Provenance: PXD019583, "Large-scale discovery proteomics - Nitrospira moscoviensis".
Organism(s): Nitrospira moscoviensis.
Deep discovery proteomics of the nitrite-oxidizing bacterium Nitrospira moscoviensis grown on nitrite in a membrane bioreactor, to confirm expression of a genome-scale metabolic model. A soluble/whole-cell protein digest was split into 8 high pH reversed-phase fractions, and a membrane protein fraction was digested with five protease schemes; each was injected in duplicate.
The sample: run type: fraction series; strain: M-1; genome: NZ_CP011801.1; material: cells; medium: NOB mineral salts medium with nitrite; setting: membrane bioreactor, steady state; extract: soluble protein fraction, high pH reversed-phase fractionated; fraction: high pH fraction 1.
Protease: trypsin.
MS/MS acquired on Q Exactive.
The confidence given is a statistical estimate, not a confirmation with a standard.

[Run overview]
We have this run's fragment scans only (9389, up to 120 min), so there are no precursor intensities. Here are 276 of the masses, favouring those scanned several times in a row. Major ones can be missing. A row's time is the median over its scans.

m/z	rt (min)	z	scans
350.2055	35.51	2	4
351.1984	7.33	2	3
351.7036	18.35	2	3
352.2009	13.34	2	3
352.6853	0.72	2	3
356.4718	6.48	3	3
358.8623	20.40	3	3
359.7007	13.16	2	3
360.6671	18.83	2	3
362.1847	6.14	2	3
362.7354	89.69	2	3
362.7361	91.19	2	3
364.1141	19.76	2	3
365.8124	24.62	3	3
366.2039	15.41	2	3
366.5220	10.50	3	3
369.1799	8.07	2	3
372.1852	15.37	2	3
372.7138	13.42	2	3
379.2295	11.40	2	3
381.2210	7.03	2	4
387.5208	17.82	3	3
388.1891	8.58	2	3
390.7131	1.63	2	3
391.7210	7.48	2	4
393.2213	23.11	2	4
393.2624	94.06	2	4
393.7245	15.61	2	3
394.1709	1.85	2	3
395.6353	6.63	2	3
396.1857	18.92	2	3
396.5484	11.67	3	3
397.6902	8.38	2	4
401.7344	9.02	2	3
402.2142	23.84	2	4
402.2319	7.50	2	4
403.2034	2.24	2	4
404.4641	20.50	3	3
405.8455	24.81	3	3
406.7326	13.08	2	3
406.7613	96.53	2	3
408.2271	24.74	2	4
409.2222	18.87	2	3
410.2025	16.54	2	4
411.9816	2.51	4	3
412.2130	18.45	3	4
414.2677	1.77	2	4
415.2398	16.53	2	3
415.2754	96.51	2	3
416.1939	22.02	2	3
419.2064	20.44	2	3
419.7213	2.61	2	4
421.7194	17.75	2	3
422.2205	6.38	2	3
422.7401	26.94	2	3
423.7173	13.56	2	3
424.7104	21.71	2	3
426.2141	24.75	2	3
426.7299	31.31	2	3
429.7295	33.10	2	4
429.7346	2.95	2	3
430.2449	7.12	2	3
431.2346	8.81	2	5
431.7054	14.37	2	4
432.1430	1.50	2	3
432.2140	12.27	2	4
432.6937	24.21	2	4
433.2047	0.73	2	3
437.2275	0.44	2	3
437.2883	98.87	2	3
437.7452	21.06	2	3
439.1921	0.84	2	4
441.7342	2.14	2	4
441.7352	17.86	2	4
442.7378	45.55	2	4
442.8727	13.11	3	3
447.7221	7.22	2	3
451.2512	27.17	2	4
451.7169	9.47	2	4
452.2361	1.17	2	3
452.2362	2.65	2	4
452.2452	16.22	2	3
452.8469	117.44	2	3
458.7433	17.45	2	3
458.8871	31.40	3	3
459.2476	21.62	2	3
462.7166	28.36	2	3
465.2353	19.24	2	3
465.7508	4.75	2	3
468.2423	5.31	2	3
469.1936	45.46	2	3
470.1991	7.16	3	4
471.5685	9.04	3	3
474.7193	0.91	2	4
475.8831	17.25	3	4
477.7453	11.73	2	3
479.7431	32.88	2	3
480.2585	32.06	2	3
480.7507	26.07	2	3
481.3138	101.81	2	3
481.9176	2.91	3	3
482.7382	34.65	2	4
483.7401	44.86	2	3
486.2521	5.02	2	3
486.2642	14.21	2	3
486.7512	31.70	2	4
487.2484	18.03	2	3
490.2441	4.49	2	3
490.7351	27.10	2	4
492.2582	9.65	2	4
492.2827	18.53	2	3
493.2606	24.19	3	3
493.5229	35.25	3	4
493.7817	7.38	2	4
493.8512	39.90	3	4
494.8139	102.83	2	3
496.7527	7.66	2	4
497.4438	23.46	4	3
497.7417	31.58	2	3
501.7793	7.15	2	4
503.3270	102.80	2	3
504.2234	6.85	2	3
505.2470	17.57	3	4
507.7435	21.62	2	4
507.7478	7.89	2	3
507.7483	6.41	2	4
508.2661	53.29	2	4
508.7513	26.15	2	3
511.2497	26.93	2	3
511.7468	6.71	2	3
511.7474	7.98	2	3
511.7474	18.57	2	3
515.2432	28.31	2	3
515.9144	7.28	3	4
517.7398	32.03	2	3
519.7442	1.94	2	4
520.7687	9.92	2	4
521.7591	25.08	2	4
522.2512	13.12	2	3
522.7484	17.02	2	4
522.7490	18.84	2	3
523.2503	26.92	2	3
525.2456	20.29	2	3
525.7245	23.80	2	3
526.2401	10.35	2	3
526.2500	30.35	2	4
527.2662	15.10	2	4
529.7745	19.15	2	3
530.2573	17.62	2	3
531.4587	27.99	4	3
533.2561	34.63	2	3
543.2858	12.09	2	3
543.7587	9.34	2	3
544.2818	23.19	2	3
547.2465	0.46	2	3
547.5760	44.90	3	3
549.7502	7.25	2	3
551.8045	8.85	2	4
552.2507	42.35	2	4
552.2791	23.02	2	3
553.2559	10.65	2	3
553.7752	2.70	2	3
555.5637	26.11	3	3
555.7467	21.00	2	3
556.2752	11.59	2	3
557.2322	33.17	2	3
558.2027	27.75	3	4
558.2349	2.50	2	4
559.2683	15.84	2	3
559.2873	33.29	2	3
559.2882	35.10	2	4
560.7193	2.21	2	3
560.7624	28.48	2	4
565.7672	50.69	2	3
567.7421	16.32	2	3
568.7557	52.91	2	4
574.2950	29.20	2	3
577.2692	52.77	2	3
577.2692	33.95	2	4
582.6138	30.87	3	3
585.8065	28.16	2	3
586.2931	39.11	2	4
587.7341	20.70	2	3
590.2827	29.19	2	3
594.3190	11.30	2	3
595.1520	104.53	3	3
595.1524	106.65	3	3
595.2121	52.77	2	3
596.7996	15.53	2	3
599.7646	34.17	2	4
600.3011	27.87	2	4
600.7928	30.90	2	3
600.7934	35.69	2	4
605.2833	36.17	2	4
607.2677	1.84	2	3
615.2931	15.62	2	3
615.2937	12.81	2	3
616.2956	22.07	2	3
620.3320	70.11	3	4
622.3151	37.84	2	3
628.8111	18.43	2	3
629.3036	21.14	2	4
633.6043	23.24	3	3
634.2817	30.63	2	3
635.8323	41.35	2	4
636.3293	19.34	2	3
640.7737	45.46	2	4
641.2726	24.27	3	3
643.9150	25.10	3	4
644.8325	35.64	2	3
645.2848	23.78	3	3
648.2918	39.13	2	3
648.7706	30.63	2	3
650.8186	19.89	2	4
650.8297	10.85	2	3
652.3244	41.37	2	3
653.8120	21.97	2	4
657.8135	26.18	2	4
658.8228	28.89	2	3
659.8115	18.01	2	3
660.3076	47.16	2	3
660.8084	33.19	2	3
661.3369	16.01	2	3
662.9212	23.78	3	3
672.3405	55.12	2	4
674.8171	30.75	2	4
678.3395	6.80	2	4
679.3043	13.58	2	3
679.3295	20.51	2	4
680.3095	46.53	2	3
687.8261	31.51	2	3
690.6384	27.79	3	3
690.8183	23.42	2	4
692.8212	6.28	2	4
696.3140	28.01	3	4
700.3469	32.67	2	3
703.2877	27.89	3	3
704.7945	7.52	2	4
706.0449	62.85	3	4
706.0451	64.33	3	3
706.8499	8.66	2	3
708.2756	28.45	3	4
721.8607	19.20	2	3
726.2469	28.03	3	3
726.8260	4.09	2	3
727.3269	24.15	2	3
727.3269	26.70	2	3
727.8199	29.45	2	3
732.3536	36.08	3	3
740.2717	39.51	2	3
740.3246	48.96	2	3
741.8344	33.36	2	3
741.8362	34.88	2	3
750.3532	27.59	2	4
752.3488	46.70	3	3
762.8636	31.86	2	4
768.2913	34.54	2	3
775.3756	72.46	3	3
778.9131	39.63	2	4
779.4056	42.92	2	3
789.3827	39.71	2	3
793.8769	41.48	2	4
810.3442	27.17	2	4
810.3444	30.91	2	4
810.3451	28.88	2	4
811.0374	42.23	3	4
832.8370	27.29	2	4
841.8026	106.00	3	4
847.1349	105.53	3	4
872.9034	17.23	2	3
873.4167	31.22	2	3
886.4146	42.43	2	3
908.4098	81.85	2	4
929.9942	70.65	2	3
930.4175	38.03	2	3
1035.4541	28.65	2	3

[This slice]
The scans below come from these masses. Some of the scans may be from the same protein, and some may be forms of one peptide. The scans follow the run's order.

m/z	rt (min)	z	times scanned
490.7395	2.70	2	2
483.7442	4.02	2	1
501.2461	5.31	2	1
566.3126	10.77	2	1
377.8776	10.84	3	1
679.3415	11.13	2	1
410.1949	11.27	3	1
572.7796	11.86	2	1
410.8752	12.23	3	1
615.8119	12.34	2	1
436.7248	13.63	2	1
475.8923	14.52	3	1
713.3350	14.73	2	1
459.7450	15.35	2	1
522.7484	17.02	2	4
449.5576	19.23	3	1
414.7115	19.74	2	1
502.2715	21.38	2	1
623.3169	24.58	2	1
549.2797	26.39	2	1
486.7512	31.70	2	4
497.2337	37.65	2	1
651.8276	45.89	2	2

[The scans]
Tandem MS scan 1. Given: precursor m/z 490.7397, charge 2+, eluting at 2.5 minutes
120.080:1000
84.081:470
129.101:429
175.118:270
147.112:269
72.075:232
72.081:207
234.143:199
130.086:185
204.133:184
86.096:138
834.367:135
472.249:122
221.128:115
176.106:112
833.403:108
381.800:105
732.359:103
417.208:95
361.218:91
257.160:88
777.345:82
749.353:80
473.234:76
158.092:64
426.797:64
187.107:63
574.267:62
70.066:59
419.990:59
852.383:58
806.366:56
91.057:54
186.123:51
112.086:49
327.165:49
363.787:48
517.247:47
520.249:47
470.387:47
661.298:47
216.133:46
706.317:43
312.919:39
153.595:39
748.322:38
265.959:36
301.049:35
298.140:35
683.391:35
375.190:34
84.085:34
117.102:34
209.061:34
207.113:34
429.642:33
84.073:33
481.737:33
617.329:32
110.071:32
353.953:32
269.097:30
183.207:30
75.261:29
Fragment assignments:
ion	m/z
y1 +K	147.112
y2 +G	204.133
y6	617.329
y7 +D	732.359
y8 +T	833.403
y8^2+	417.208
b4	520.249
b6 +EG	706.317
b7 +A	777.345
b8 +G	834.367
y1-18	129.101
y1-17	130.086
y2-18	186.123
y2-17	187.107
y3-18	257.160
a2	221.128
a7	749.353
p-18^2+	481.737
Imm-K-17	84.081
Imm-R-17	112.086
Imm-F	120.080
Rank 1: FTDREGAGK
Posterior probability: 99%
Other possibilities: -

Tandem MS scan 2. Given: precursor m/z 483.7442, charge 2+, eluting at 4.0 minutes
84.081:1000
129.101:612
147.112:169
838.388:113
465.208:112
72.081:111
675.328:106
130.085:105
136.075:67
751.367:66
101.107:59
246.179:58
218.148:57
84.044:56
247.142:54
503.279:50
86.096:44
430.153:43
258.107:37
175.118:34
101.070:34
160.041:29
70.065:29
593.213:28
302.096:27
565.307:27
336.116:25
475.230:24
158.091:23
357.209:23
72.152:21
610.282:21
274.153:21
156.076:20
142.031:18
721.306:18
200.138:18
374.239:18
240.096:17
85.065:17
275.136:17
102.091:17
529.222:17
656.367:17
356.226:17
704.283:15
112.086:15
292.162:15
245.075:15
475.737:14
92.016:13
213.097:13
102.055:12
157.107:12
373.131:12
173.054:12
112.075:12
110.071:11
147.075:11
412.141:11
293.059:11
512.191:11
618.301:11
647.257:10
Fragment assignments:
ion	m/z
y1 +K	147.112
y2 +V	246.179
y3 +Q	374.239
y4 +E	503.279
y5 +D	618.301
y6 +G	675.328
y7 +Y	838.388
b2 +KY	292.162
b6	721.306
y1-18	129.101
y1-17	130.085
y3-18	356.226
y3-17	357.209
b2-18	274.153
b2-17	275.136
b6-17	704.283
a1	101.107
p-17^2+	475.230
GDE internal	302.096
YGD internal	336.116
DEQ internal	373.131
GDEQ internal	430.153
Imm-V	72.081
Imm-E-18	84.044
Imm-K-17	84.081
Imm-Q	101.070
Imm-E	102.055
Imm-Y	136.075
Rank 1: KYGDEQVK
Posterior probability: 99%
Other possibilities: -

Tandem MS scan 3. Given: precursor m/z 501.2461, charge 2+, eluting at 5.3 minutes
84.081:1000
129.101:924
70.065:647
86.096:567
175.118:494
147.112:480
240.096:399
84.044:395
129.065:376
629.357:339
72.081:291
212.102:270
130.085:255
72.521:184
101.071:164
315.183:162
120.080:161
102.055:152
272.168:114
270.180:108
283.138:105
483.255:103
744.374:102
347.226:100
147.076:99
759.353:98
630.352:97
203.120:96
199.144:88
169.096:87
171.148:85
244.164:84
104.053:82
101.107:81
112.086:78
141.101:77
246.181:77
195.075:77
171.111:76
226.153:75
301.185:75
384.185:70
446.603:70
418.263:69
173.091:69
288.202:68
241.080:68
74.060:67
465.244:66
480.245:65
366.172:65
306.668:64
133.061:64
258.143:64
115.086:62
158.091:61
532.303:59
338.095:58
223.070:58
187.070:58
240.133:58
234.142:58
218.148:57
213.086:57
Fragment assignments:
ion	m/z
y1 +K	147.112
y2 +V	246.181
y3 +T	347.226
y4 +A	418.263
y5 +N	532.303
y6 +P	629.357
y6^2+	315.183
y1-18	129.101
y1-17	130.085
y5-17^2+	258.143
y6-17^2+	306.668
b2-18	240.096
b2-17	241.080
a1	102.055
PNA internal	283.138
PNAT internal	384.185
PNATV internal	483.255
Imm-P	70.065
Imm-V	72.081
Imm-T	74.060
Imm-E-18	84.044
Imm-K-17	84.081
Imm-Q	101.071
Imm-K	101.107
Rank 1: EQDPNATVK
Posterior probability: 99%
Other possibilities: -

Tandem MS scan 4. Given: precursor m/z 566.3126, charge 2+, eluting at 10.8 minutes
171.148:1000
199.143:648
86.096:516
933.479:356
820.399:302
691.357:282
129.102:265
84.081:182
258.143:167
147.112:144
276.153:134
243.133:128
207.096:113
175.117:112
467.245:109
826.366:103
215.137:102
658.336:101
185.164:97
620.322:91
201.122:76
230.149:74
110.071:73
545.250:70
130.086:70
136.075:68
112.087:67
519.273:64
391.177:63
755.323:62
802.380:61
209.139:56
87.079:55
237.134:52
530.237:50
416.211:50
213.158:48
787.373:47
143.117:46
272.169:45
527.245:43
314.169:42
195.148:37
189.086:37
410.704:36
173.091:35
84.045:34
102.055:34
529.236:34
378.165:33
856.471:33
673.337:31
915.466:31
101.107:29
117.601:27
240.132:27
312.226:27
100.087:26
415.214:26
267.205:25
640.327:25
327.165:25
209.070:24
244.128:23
Fragment assignments:
ion	m/z
y1 +K	147.112
y2 +E	276.153
y3 +D	391.177
y4 +K	519.273
y5 +T	620.322
y6 +A	691.357
y7 +E	820.399
y7^2+	410.704
y8 +I	933.479
y8^2+	467.245
b2 +VV	199.143
b3 +I	312.226
b8	856.471
y1-18	129.102
y1-17	130.086
y2-18	258.143
y8-18	915.466
a2	171.148
AT internal	173.091
VI-28 internal	185.164
VI internal	213.158
IE-28 internal	215.137
TK internal	230.149
IE internal	243.133
KD internal	244.128
IEA internal	314.169
IEAT internal	415.214
ATKD internal	416.211
Imm-E-18	84.045
Imm-K-17	84.081
Imm-L/I	86.096
Imm-K	101.107
Imm-E	102.055
Rank 1: VVIEATKDEK
Posterior probability: 99%
Other possibilities: -

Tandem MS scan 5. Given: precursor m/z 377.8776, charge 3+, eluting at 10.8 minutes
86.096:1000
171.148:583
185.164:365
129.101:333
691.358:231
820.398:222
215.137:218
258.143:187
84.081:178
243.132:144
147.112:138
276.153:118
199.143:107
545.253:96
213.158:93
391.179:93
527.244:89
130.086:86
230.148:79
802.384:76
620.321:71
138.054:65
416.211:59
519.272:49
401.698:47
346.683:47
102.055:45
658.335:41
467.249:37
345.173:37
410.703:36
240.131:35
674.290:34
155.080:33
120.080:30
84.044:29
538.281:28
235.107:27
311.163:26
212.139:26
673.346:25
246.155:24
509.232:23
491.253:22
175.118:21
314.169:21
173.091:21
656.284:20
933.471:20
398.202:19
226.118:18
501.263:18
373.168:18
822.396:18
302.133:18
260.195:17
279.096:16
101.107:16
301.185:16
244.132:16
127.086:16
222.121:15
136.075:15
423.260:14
Same neutral mass as scan 4, in a different charge state and at about the same time. The peaks in common include scan 4's y2, y3, y4, y5, y6, y7, y7^2+ and y8^2+.
Fragment assignments:
ion	m/z
y1 +K	147.112
y2 +E	276.153
y3 +D	391.179
y4 +K	519.272
y5 +T	620.321
y6 +A	691.358
y7 +E	820.398
y7^2+	410.703
y8^2+ +I	467.249
b2 +VV	199.143
y1-18	129.101
y1-17	130.086
y2-18	258.143
y3-18	373.168
y4-18	501.263
y6-18	673.346
y7-18	802.384
y7-18^2+	401.698
b4-18	423.260
a2	171.148
AT-18 internal	155.080
AT internal	173.091
VI-28 internal	185.164
TK-18 internal	212.139
VI internal	213.158
IE-28 internal	215.137
TK internal	230.148
IE internal	243.132
ATK internal	301.185
EAT internal	302.133
IEA internal	314.169
TKD internal	345.173
ATKD internal	416.211
Imm-E-18	84.044
Imm-K-17	84.081
Imm-L/I	86.096
Imm-K	101.107
Imm-E	102.055
Rank 1: VVIEATKDEK
Posterior probability: 99%
Other possibilities: -

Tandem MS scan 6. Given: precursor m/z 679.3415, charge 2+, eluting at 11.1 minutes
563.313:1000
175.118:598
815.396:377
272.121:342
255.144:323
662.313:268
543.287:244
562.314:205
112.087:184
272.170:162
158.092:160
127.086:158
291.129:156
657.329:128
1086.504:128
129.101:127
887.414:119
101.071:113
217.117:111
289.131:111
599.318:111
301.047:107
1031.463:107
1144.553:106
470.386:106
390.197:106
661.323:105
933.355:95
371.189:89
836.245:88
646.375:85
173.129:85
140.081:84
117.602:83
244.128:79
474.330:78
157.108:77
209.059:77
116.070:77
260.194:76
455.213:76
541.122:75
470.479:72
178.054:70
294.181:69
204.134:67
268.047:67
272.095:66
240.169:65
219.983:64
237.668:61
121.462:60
Fragment assignments:
ion	m/z
y1 +R	175.118
y2 +P	272.170
y5 +QQA	599.318
y7 +SE	815.396
y9 +TD	1031.463
y10 +I	1144.553
b4	543.287
b7 +SEQ	887.414
b9 +QA	1086.504
y1-18	157.108
y1-17	158.092
y2-17	255.144
Imm-Q	101.071
Imm-R-17	112.087
Rank 1: (+57.02)-RITDSEQQAPR
Posterior probability: 80%
Other possibilities: -

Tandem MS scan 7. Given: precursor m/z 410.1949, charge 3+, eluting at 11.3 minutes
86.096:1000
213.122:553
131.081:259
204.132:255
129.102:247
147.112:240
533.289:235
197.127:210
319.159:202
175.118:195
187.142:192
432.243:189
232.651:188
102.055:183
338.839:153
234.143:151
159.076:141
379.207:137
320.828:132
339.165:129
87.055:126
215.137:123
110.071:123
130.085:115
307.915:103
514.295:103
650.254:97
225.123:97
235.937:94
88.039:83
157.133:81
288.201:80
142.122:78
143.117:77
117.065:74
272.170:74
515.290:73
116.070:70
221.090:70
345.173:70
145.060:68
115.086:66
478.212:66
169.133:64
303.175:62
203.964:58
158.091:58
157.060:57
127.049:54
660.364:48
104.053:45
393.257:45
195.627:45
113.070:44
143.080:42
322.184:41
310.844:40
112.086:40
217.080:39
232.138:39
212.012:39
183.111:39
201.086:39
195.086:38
Fragment assignments:
ion	m/z
y1 +K	147.112
y2 +S	234.143
y4 +DE	478.212
y6 +GD	650.254
b3 +ALH	322.184
b4 +G	379.207
y1-18	129.102
y1-17	130.085
y3-18	345.173
a2	157.133
Imm-L/I	86.096
Imm-D	88.039
Imm-E	102.055
Imm-H	110.071
Rank 1: ALHGISGDDESK
Posterior probability: 99%
Other possibilities: -

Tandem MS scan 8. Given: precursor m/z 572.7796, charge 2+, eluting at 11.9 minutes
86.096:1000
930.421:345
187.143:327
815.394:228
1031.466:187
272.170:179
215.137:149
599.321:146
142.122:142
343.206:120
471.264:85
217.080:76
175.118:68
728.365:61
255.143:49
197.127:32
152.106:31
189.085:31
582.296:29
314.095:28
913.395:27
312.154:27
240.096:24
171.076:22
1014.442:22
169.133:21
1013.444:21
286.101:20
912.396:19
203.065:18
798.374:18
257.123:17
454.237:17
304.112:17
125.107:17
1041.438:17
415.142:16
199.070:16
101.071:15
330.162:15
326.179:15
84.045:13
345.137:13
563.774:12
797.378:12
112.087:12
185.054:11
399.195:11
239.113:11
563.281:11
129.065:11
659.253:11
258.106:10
Fragment assignments:
ion	m/z
y1 +R	175.118
y2 +P	272.170
y3 +A	343.206
y4 +Q	471.264
y5 +Q	599.321
y6 +E	728.365
y7 +S	815.394
y8 +D	930.421
y9 +T	1031.466
b2 +IT	215.137
b3 +D	330.162
y2-17	255.143
y3-17	326.179
y4-17	454.237
y5-17	582.296
y7-18	797.378
y7-17	798.374
y7-18^2+	399.195
y8-17	913.395
y9-17	1014.442
b2-18	197.127
b3-18	312.154
a2	187.143
p-18^2+	563.774
DS-18 internal	185.054
TD-28 internal	189.085
TD-18 internal	199.070
DS internal	203.065
TD internal	217.080
EQ-18 internal	240.096
QQ internal	257.123
EQ internal	258.106
TDS-18 internal	286.101
TDS internal	304.112
SEQ internal	345.137
Imm-E-18	84.045
Imm-L/I	86.096
Imm-Q	101.071
Imm-R-17	112.087
Rank 1: ITDSEQQAPR
Posterior probability: 99%
Other possibilities: -

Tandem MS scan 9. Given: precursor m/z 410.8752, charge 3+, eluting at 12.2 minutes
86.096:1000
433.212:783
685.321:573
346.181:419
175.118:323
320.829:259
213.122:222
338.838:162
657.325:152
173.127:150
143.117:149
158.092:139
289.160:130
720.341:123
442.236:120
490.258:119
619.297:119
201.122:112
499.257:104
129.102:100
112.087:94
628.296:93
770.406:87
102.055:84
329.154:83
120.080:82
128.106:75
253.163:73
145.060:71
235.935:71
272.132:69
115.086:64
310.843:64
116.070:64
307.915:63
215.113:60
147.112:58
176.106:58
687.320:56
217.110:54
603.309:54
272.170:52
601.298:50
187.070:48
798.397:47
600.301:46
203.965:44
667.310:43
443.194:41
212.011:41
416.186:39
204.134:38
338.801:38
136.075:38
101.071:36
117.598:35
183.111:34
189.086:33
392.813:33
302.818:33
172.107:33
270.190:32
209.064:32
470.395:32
Fragment assignments:
ion	m/z
y1 +R	175.118
y3 +GG	289.160
y4 +G	346.181
y5 +S	433.212
y5^2+	217.110
y7 +GL	603.309
b2 +LR	270.190
b4 +GD	442.236
b5 +G	499.257
b6 +E	628.296
b7 +G	685.321
b8 +L	798.397
y1-17	158.092
y2-17	215.113
y3-17	272.132
y4-17	329.154
y5-17	416.186
b2-17	253.163
b7-18	667.310
a6	600.301
a7	657.325
a8	770.406
SG internal	145.060
LS-28 internal	173.127
LS-18 internal	183.111
GE internal	187.070
LS internal	201.122
Imm-L/I	86.096
Imm-E	102.055
Imm-R-17	112.087
Rank 1: LRGDGEGLSGGGR
Posterior probability: 99%
Other possibilities: -

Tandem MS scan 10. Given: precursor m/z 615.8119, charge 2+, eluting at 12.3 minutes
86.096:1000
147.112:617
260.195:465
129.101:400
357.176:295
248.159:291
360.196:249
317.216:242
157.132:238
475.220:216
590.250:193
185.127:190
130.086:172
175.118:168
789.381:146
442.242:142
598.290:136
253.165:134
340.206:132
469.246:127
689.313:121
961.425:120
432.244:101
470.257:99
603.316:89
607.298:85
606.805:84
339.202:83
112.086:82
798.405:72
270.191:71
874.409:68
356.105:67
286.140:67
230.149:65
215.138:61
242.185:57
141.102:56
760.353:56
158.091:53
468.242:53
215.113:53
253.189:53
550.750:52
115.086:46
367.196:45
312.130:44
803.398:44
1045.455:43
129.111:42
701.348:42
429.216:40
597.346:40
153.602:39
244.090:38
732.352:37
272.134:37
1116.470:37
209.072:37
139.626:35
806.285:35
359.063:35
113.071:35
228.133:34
The same neutral mass as scan 9, in a different charge state and at about the same time. The peaks in common include scan 9's b2, b4, b8, y1 and y7.
Fragment assignments:
ion	m/z
y1 +R	175.118
y7	603.316
y8 +E	732.352
y9 +G	789.381
y11 +GD	961.425
b2 +LR	270.191
b4 +GD	442.242
b8	798.405
y1-17	158.091
y2-17	215.113
y3-17	272.134
y12-17^2+	550.750
b2-17	253.165
p-18^2+	606.805
p-17^2+	607.298
GEG internal	244.090
GEGL internal	357.176
Imm-L/I	86.096
Imm-R-17	112.086
Rank 1: LRGDGEGLSGGGR
Posterior probability: 99%
Other possibilities: -

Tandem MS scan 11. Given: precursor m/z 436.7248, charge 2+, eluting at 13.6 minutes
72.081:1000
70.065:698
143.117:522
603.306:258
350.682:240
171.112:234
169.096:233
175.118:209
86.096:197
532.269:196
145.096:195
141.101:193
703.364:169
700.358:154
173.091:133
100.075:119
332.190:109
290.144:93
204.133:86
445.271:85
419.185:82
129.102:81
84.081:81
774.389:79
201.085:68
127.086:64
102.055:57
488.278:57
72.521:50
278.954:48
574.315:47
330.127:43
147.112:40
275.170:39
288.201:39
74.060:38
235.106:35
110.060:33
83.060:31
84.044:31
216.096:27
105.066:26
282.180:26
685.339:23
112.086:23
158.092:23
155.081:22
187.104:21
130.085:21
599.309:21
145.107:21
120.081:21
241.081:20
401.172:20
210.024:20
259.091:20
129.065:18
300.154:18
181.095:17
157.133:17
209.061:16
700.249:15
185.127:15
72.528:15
Fragment assignments:
ion	m/z
y1 +R	175.118
y2 +D	290.144
y3 +E	419.185
y4 +I	532.269
y5 +A	603.306
y6 +P	700.358
y6^2+	350.682
b2 +AT	173.091
y1-17	158.092
y3-18	401.172
b2-18	155.081
a2	145.096
PAI internal	282.180
Imm-P	70.065
Imm-T	74.060
Imm-E-18	84.044
Imm-L/I	86.096
Imm-E	102.055
Imm-R-17	112.086
Rank 1: ATPAIEDR
Posterior probability: 99%
Other possibilities: -
Apparently also in the isolation window: VAEELGAGK (2+), giving y1 147.112, b2 171.112, y2 204.133, y3 275.170, b3 300.154, y4 332.190, y5 445.271, y6 574.315, y8 774.389

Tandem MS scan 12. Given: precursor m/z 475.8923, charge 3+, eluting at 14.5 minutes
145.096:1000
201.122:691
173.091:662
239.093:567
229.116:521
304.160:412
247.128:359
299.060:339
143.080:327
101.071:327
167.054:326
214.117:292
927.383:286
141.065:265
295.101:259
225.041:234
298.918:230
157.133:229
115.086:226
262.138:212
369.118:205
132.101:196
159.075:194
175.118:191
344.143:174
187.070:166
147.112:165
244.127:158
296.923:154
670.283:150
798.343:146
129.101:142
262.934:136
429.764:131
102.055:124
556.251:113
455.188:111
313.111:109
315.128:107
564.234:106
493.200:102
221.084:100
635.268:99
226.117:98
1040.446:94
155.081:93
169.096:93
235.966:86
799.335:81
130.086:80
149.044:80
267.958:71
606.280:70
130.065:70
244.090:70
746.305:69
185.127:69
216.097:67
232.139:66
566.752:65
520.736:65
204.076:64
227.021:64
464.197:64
Fragment assignments:
ion	m/z
y1 +R	175.118
y2 +E	304.160
y5 +NHD	670.283
y6 +Q	798.343
y7 +E	927.383
y7^2+	464.197
y8^2+ +I	520.736
b2 +TA	173.091
b3 +A	244.127
y7-18^2+	455.188
b2-18	155.081
b3-18	226.117
a2	145.096
AAA internal	214.117
Imm-Q	101.071
Imm-E	102.055
Rank 1: TAAAAIEQNHDER
Posterior probability: 99%
Other possibilities: -

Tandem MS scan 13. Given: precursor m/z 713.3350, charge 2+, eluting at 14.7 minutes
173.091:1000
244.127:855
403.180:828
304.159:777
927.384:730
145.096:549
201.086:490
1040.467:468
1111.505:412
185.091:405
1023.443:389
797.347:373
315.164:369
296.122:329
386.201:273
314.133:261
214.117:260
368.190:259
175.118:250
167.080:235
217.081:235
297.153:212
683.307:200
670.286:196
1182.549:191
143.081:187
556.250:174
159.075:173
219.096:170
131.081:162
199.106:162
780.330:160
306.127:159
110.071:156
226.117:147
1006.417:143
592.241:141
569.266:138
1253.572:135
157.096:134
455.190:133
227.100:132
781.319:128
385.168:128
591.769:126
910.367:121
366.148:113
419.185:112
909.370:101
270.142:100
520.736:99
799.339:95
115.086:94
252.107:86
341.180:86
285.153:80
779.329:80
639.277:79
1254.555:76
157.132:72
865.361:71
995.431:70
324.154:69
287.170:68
Same neutral mass as scan 12, at another charge and at about the same time. The peaks in common include scan 12's b2, b3, y1, y2, y5, y7 and y8^2+.
Fragment assignments:
ion	m/z
y1 +R	175.118
y2 +E	304.159
y3 +D	419.185
y5 +NH	670.286
y7 +EQ	927.384
y8 +I	1040.467
y8^2+	520.736
y9 +A	1111.505
y10 +A	1182.549
y10^2+	591.769
y11 +A	1253.572
b2 +TA	173.091
b3 +A	244.127
b4 +A	315.164
b5 +A	386.201
y6-18	780.330
y6-17	781.319
y7-18	909.370
y7-17	910.367
y7-18^2+	455.190
y8-17	1023.443
b3-18	226.117
b4-18	297.153
b5-18	368.190
a2	145.096
a4	287.170
AA-28 internal	115.086
AA internal	143.081
AAA internal	214.117
NH internal	252.107
AAAA internal	285.153
Imm-H	110.071
Rank 1: TAAAAIEQNHDER
Posterior probability: 99%
Other possibilities: -
Apparently also in the isolation window: SASSVHNNPEPSEA (2+), giving b2 159.075, y2 219.096, y3 306.127, y4 403.180, b6 569.266, b7 683.307, b8 797.347

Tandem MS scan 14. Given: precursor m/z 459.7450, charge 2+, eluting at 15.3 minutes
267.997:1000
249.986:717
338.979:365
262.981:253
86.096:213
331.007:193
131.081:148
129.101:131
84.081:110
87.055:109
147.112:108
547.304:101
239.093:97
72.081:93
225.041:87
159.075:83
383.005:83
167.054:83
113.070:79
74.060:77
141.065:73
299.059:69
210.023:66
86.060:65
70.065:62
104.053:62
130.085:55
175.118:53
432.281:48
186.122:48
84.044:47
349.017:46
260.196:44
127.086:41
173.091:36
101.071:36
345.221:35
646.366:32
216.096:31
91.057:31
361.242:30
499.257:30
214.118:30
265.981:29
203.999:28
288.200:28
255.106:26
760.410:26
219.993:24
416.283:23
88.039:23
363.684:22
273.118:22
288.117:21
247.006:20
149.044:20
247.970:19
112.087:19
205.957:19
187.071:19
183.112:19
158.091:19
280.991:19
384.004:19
Fragment assignments:
ion	m/z
y1 +K	147.112
y2 +L	260.196
y3 +T	361.242
y4 +A	432.281
y5 +D	547.304
y6 +V	646.366
y7 +N	760.410
b2 +GT	159.075
b3 +N	273.118
y1-18	129.101
y1-17	130.085
b2-18	141.065
b3-18	255.106
a2	131.081
Imm-V	72.081
Imm-T	74.060
Imm-K-17	84.081
Imm-L/I	86.096
Imm-N	87.055
Imm-D	88.039
Rank 1: GTNVDATLK
Posterior probability: 99%
Other possibilities: -

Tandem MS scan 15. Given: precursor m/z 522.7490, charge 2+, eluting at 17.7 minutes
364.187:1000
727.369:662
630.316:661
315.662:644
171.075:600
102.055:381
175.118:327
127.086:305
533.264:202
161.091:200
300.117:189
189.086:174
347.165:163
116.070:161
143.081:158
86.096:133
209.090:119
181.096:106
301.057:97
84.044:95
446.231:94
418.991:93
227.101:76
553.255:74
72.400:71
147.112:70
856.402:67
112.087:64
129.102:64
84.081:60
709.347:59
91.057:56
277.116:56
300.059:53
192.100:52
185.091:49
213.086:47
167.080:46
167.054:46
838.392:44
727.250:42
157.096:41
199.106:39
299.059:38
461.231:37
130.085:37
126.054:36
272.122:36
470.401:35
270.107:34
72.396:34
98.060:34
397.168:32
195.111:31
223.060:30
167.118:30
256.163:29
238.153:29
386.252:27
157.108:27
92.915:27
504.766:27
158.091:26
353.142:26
Fragment assignments:
ion	m/z
y1 +R	175.118
y3 +GD	347.165
y4 +V	446.231
y5 +S	533.264
y6 +P	630.316
y6^2+	315.662
y7 +P	727.369
y7^2+	364.187
y8 +E	856.402
b2 +ST	189.086
y1-18	157.108
y1-17	158.091
y8-18	838.392
b2-18	171.075
b3-18	300.117
b4-18	397.168
a2	161.091
VG-28 internal	129.102
VG internal	157.096
PS-18 internal	167.080
PP-28 internal	167.118
PS internal	185.091
PP internal	195.111
EP-28 internal	199.106
EP-18 internal	209.090
EP internal	227.101
VGD internal	272.122
PPSVGD internal	553.255
Imm-E-18	84.044
Imm-E	102.055
Imm-R-17	112.087
Rank 1: STEPPSVGDR
Posterior probability: 99%
Other possibilities: -

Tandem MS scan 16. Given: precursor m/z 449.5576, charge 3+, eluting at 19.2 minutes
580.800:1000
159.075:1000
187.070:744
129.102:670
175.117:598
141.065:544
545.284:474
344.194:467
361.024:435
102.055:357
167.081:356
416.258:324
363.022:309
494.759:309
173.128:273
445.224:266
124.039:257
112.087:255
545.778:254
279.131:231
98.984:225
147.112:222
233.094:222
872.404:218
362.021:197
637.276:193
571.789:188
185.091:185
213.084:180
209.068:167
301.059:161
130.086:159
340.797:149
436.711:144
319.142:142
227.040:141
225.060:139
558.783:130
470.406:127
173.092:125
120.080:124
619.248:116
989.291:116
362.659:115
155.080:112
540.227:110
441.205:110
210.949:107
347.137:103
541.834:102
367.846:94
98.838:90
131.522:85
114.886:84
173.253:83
Fragment assignments:
ion	m/z
y1 +R	175.117
y3 +LQ	416.258
y5^2+ +RD	344.194
y7^2+ +SD	445.224
y8^2+ +V	494.759
y9^2+ +T	545.284
y10^2+ +A	580.800
b2 +GE	187.070
y7-17^2+	436.711
y10-18^2+	571.789
a2	159.075
Imm-E	102.055
Imm-R-17	112.087
Rank 1: GEATVSDRDLQR
Posterior probability: 99%
Other possibilities: -

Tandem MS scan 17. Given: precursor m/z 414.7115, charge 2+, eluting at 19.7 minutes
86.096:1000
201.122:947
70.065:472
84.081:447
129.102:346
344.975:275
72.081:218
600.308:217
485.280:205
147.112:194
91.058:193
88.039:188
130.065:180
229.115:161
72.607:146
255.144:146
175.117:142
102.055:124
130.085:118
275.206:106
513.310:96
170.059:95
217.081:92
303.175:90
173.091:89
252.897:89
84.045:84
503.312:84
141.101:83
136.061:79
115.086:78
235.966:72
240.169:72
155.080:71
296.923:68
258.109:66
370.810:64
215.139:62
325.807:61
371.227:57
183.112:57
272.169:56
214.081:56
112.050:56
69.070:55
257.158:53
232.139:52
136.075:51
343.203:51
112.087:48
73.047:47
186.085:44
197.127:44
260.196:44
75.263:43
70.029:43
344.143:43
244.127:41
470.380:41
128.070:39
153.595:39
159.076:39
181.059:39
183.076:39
Fragment assignments:
ion	m/z
y1 +R	175.117
y2 +P	272.169
y3 +A	343.203
y5 +AA	485.280
y6 +D	600.308
b2 +DL	229.115
b3 +D	344.143
y2-17	255.144
a1	88.039
a2	201.122
DAA internal	258.109
Imm-P	70.065
Imm-L/I	86.096
Imm-R-17	112.087
Rank 1: DLDAAAPR
Posterior probability: 95%
Other possibilities: -

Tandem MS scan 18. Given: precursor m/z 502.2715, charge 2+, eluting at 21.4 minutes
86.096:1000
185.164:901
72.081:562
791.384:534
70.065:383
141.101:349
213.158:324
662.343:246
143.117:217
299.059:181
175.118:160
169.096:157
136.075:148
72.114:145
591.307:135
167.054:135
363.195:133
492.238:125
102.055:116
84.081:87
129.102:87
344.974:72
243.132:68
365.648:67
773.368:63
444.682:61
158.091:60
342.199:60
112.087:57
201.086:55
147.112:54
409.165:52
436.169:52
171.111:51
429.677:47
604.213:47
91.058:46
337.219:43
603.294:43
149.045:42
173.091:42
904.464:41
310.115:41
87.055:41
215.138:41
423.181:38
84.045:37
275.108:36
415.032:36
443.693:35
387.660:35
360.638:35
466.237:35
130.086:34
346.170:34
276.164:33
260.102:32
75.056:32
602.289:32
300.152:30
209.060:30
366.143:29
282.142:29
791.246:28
Fragment assignments:
ion	m/z
y1 +R	175.118
y2 +T	276.164
y3 +S	363.195
y4 +E	492.238
y5 +V	591.307
y6 +A	662.343
y7 +E	791.384
y8 +I	904.464
b2 +VI	213.158
b3 +E	342.199
y1-17	158.091
y3-17	346.170
y7-18	773.368
a2	185.164
AV-28 internal	143.117
AV internal	171.111
EA-28 internal	173.091
EA internal	201.086
IE-28 internal	215.138
IE internal	243.132
EAV-18 internal	282.142
EAV internal	300.152
Imm-V	72.081
Imm-E-18	84.045
Imm-L/I	86.096
Imm-E	102.055
Imm-R-17	112.087
Rank 1: VIEAVESTR
Posterior probability: 99%
Other possibilities: -

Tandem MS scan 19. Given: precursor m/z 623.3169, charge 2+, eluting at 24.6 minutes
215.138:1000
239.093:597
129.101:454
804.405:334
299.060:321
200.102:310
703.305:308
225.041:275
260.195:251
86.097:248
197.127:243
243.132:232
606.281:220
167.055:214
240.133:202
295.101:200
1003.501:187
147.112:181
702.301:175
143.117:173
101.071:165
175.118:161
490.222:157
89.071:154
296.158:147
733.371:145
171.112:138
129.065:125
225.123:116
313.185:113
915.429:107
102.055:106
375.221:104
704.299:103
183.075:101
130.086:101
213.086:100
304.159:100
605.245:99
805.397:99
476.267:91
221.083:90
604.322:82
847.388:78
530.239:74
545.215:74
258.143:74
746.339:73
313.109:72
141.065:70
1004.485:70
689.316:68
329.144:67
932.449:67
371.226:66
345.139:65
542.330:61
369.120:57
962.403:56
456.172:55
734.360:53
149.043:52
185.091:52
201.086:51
Fragment assignments:
ion	m/z
y1 +K	147.112
y2 +I	260.195
y3 +D	375.221
y4 +T	476.267
y5 +Q	604.322
y6 +E	733.371
y7 +A	804.405
y9 +AQ	1003.501
b2 +EI	243.132
y1-18	129.101
y1-17	130.086
y8-17	915.429
b2-18	225.123
b3-18	296.158
a1	102.055
a2	215.138
IAQ internal	313.185
QAE internal	329.144
QTD internal	345.139
Imm-L/I	86.097
Imm-Q	101.071
Rank 1: EIAQAEQTDIK
Posterior probability: 99%
Other possibilities: -

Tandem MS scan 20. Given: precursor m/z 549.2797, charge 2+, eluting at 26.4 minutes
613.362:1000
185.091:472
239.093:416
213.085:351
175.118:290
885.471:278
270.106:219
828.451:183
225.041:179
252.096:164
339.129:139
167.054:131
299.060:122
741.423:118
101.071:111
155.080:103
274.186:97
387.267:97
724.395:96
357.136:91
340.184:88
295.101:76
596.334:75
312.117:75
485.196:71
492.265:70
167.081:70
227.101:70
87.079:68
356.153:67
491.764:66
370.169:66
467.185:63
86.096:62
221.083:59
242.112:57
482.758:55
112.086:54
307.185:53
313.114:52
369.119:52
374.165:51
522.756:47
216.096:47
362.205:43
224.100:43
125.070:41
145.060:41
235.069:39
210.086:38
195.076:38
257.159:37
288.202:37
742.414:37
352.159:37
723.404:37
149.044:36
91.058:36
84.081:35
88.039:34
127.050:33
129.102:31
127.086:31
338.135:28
Fragment assignments:
ion	m/z
y1 +R	175.118
y2 +V	274.186
y3 +I	387.267
y5 +PE	613.362
y5^2+	307.185
y6 +Q	741.423
y7 +S	828.451
y8 +G	885.471
y9^2+ +P	491.764
b2 +DP	213.085
b3 +G	270.106
b4 +S	357.136
b5 +Q	485.196
y2-17	257.159
y5-17	596.334
y6-18	723.404
y6-17	724.395
y6-18^2+	362.205
y9-18^2+	482.758
b2-18	195.076
b3-18	252.096
b4-18	339.129
b5-18	467.185
a1	88.039
a2	185.091
a3	242.112
GS-18 internal	127.050
PG-28 internal	127.086
GS internal	145.060
PG internal	155.080
SQ internal	216.096
PE internal	227.101
PEI internal	340.184
PGSQ internal	370.169
Imm-L/I	86.096
Imm-Q	101.071
Imm-R-17	112.086
y9^2+ isotope	492.265
Rank 1: DPGSQPEIVR
Posterior probability: 99%
Other possibilities: -

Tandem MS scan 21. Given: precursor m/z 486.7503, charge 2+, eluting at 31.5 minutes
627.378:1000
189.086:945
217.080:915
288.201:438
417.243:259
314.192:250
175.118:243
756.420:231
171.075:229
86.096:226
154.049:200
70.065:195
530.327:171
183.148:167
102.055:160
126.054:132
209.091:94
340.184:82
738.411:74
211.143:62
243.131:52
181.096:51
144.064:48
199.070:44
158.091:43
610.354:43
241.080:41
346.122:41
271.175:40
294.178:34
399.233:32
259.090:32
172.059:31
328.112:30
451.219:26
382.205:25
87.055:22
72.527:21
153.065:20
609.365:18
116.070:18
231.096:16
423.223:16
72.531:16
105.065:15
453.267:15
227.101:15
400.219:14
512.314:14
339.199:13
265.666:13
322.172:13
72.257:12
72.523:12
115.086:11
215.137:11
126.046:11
Fragment assignments:
ion	m/z
y1 +R	175.118
y2 +L	288.201
y3 +E	417.243
y4 +I	530.327
y4^2+	265.666
y5 +P	627.378
y5^2+	314.192
y6 +E	756.420
b2 +SE	217.080
b3 +E	346.122
y1-17	158.091
y2-17	271.175
y3-18	399.233
y3-17	400.219
y4-18	512.314
y5-18	609.365
y5-17	610.354
y6-18	738.411
b2-18	199.070
b3-18	328.112
a2	189.086
PI-28 internal	183.148
EP-18 internal	209.091
PI internal	211.143
IE-28 internal	215.137
EP internal	227.101
EE-28 internal	231.096
EE-18 internal	241.080
IE internal	243.131
EE internal	259.090
EPI-18 internal	322.172
EPI internal	340.184
PIEL internal	453.267
Imm-P	70.065
Imm-L/I	86.096
Imm-E	102.055
Rank 1: SEEPIELR
Posterior probability: 99%
Other possibilities: -

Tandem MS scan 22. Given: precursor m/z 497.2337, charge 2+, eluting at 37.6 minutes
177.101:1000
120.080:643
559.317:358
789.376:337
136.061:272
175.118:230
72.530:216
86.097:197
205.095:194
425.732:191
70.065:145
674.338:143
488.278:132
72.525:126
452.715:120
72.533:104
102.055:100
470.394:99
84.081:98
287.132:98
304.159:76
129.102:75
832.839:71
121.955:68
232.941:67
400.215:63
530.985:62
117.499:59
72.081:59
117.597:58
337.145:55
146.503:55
Fragment assignments:
ion	m/z
y1 +R	175.118
y2 +E	304.159
y4 +AL	488.278
y5 +A	559.317
y6 +D	674.338
y7 +D	789.376
b2 +GF	205.095
y2-17	287.132
y3-17	400.215
a2	177.101
Imm-L/I	86.097
Imm-E	102.055
Imm-F	120.080
Rank 1: GFDDAALER
Posterior probability: 99%
Other possibilities: -

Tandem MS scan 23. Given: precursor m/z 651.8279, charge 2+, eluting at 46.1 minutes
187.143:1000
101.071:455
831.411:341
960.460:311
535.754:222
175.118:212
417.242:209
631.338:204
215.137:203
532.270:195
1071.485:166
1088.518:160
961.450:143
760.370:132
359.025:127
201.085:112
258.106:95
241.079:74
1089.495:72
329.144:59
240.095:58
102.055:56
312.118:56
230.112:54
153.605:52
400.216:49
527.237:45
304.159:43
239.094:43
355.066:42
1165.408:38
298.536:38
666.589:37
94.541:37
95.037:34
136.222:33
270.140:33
Fragment assignments:
ion	m/z
y1 +R	175.118
y2 +E	304.159
y3 +L	417.242
y4 +D	532.270
y5 +V	631.338
y6 +E	760.370
y7 +A	831.411
y8 +E	960.460
y9 +Q	1088.518
b2 +TL	215.137
y3-17	400.216
y9-17	1071.485
y9-18^2+	535.754
a2	187.143
EA internal	201.085
QE-28 internal	230.112
QE-18 internal	240.095
QE internal	258.106
QEA internal	329.144
Imm-Q	101.071
Imm-E	102.055
Rank 1: TLQEAEVDLER
Posterior probability: 99%
Other possibilities: -

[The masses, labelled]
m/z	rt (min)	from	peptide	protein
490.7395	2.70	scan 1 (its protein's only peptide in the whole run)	FTDREGAGK	gapA (rests on one peptide)
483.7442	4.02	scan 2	KYGDEQVK	gpmA
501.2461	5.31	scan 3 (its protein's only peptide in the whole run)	EQDPNATVK	Uncharacterized protein (A0A0K2GGG9) (rests on one peptide)
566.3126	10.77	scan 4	VVIEATKDEK	DUF5666 domain-containing protein (A0A0K2G7S6)
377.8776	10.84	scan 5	VVIEATKDEK	DUF5666 domain-containing protein (A0A0K2G7S6)
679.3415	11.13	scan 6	(+57.02)-RITDSEQQAPR (uncertain)	Putative dCTP deaminase (A0A0K2GHR9), if the peptide is right
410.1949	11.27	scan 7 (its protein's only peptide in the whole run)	ALHGISGDDESK	Rubrerythrin diiron-binding domain-containing protein (A0A0K2G951) (rests on one peptide)
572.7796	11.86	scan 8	ITDSEQQAPR	Putative dCTP deaminase (A0A0K2GHR9)
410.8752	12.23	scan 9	LRGDGEGLSGGGR	nrdJ
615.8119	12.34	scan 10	LRGDGEGLSGGGR	nrdJ
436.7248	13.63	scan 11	ATPAIEDR	Putative 2-deoxycytidine 5-triphosphate deaminase (A0A0K2GHY9)
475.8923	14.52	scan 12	TAAAAIEQNHDER	proS
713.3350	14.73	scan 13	TAAAAIEQNHDER	proS
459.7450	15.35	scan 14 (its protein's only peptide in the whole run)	GTNVDATLK	murD (rests on one peptide)
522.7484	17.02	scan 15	STEPPSVGDR	DUF5666 domain-containing protein (A0A0K2G7S6)
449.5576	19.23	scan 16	GEATVSDRDLQR	Putative 2-deoxycytidine 5-triphosphate deaminase (A0A0K2GHY9)
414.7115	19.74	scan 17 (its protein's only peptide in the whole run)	DLDAAAPR	histidine kinase (A0A0K2GEB0) (rests on one peptide)
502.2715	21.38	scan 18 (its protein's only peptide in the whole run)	VIEAVESTR	Putative Amidase enhancer protein LytB (A0A0K2G8W1) (rests on one peptide)
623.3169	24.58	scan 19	EIAQAEQTDIK	Putative Universal stress protein UspA (Modular protein) (A0A0K2G7V8)
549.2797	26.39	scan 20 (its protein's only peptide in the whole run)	DPGSQPEIVR	Right handed beta helix domain-containing protein (A0A0K2G816) (rests on one peptide)
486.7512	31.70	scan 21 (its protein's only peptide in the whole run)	SEEPIELR	Putative monohem cytochrome c (A0A0K2GGE8) (rests on one peptide)
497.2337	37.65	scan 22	GFDDAALER	nrdJ
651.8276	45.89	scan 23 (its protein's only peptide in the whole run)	TLQEAEVDLER	Lipopolysaccharide assembly protein A domain-containing protein (A0A0K2GJP5) (rests on one peptide)

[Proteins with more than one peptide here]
- Scans 4, 5 and 15: 2 peptides of DUF5666 domain-containing protein (NITMOv2_0572, A0A0K2G7S6). These scans cover residues 67-86 of its 110 residues.
- Scans 9, 10 and 22: 2 peptides of Vitamin B12-dependent ribonucleotide reductase (nrdJ, A0A0K2GCN6). These scans cover residues 222-234 and 742-750 of its 1176 residues.
- Scans 11 and 16: 2 peptides of Putative 2-deoxycytidine 5-triphosphate deaminase (NITMOv2_4080, A0A0K2GHY9). These scans cover residues 26-33 and 174-185 of its 384 residues.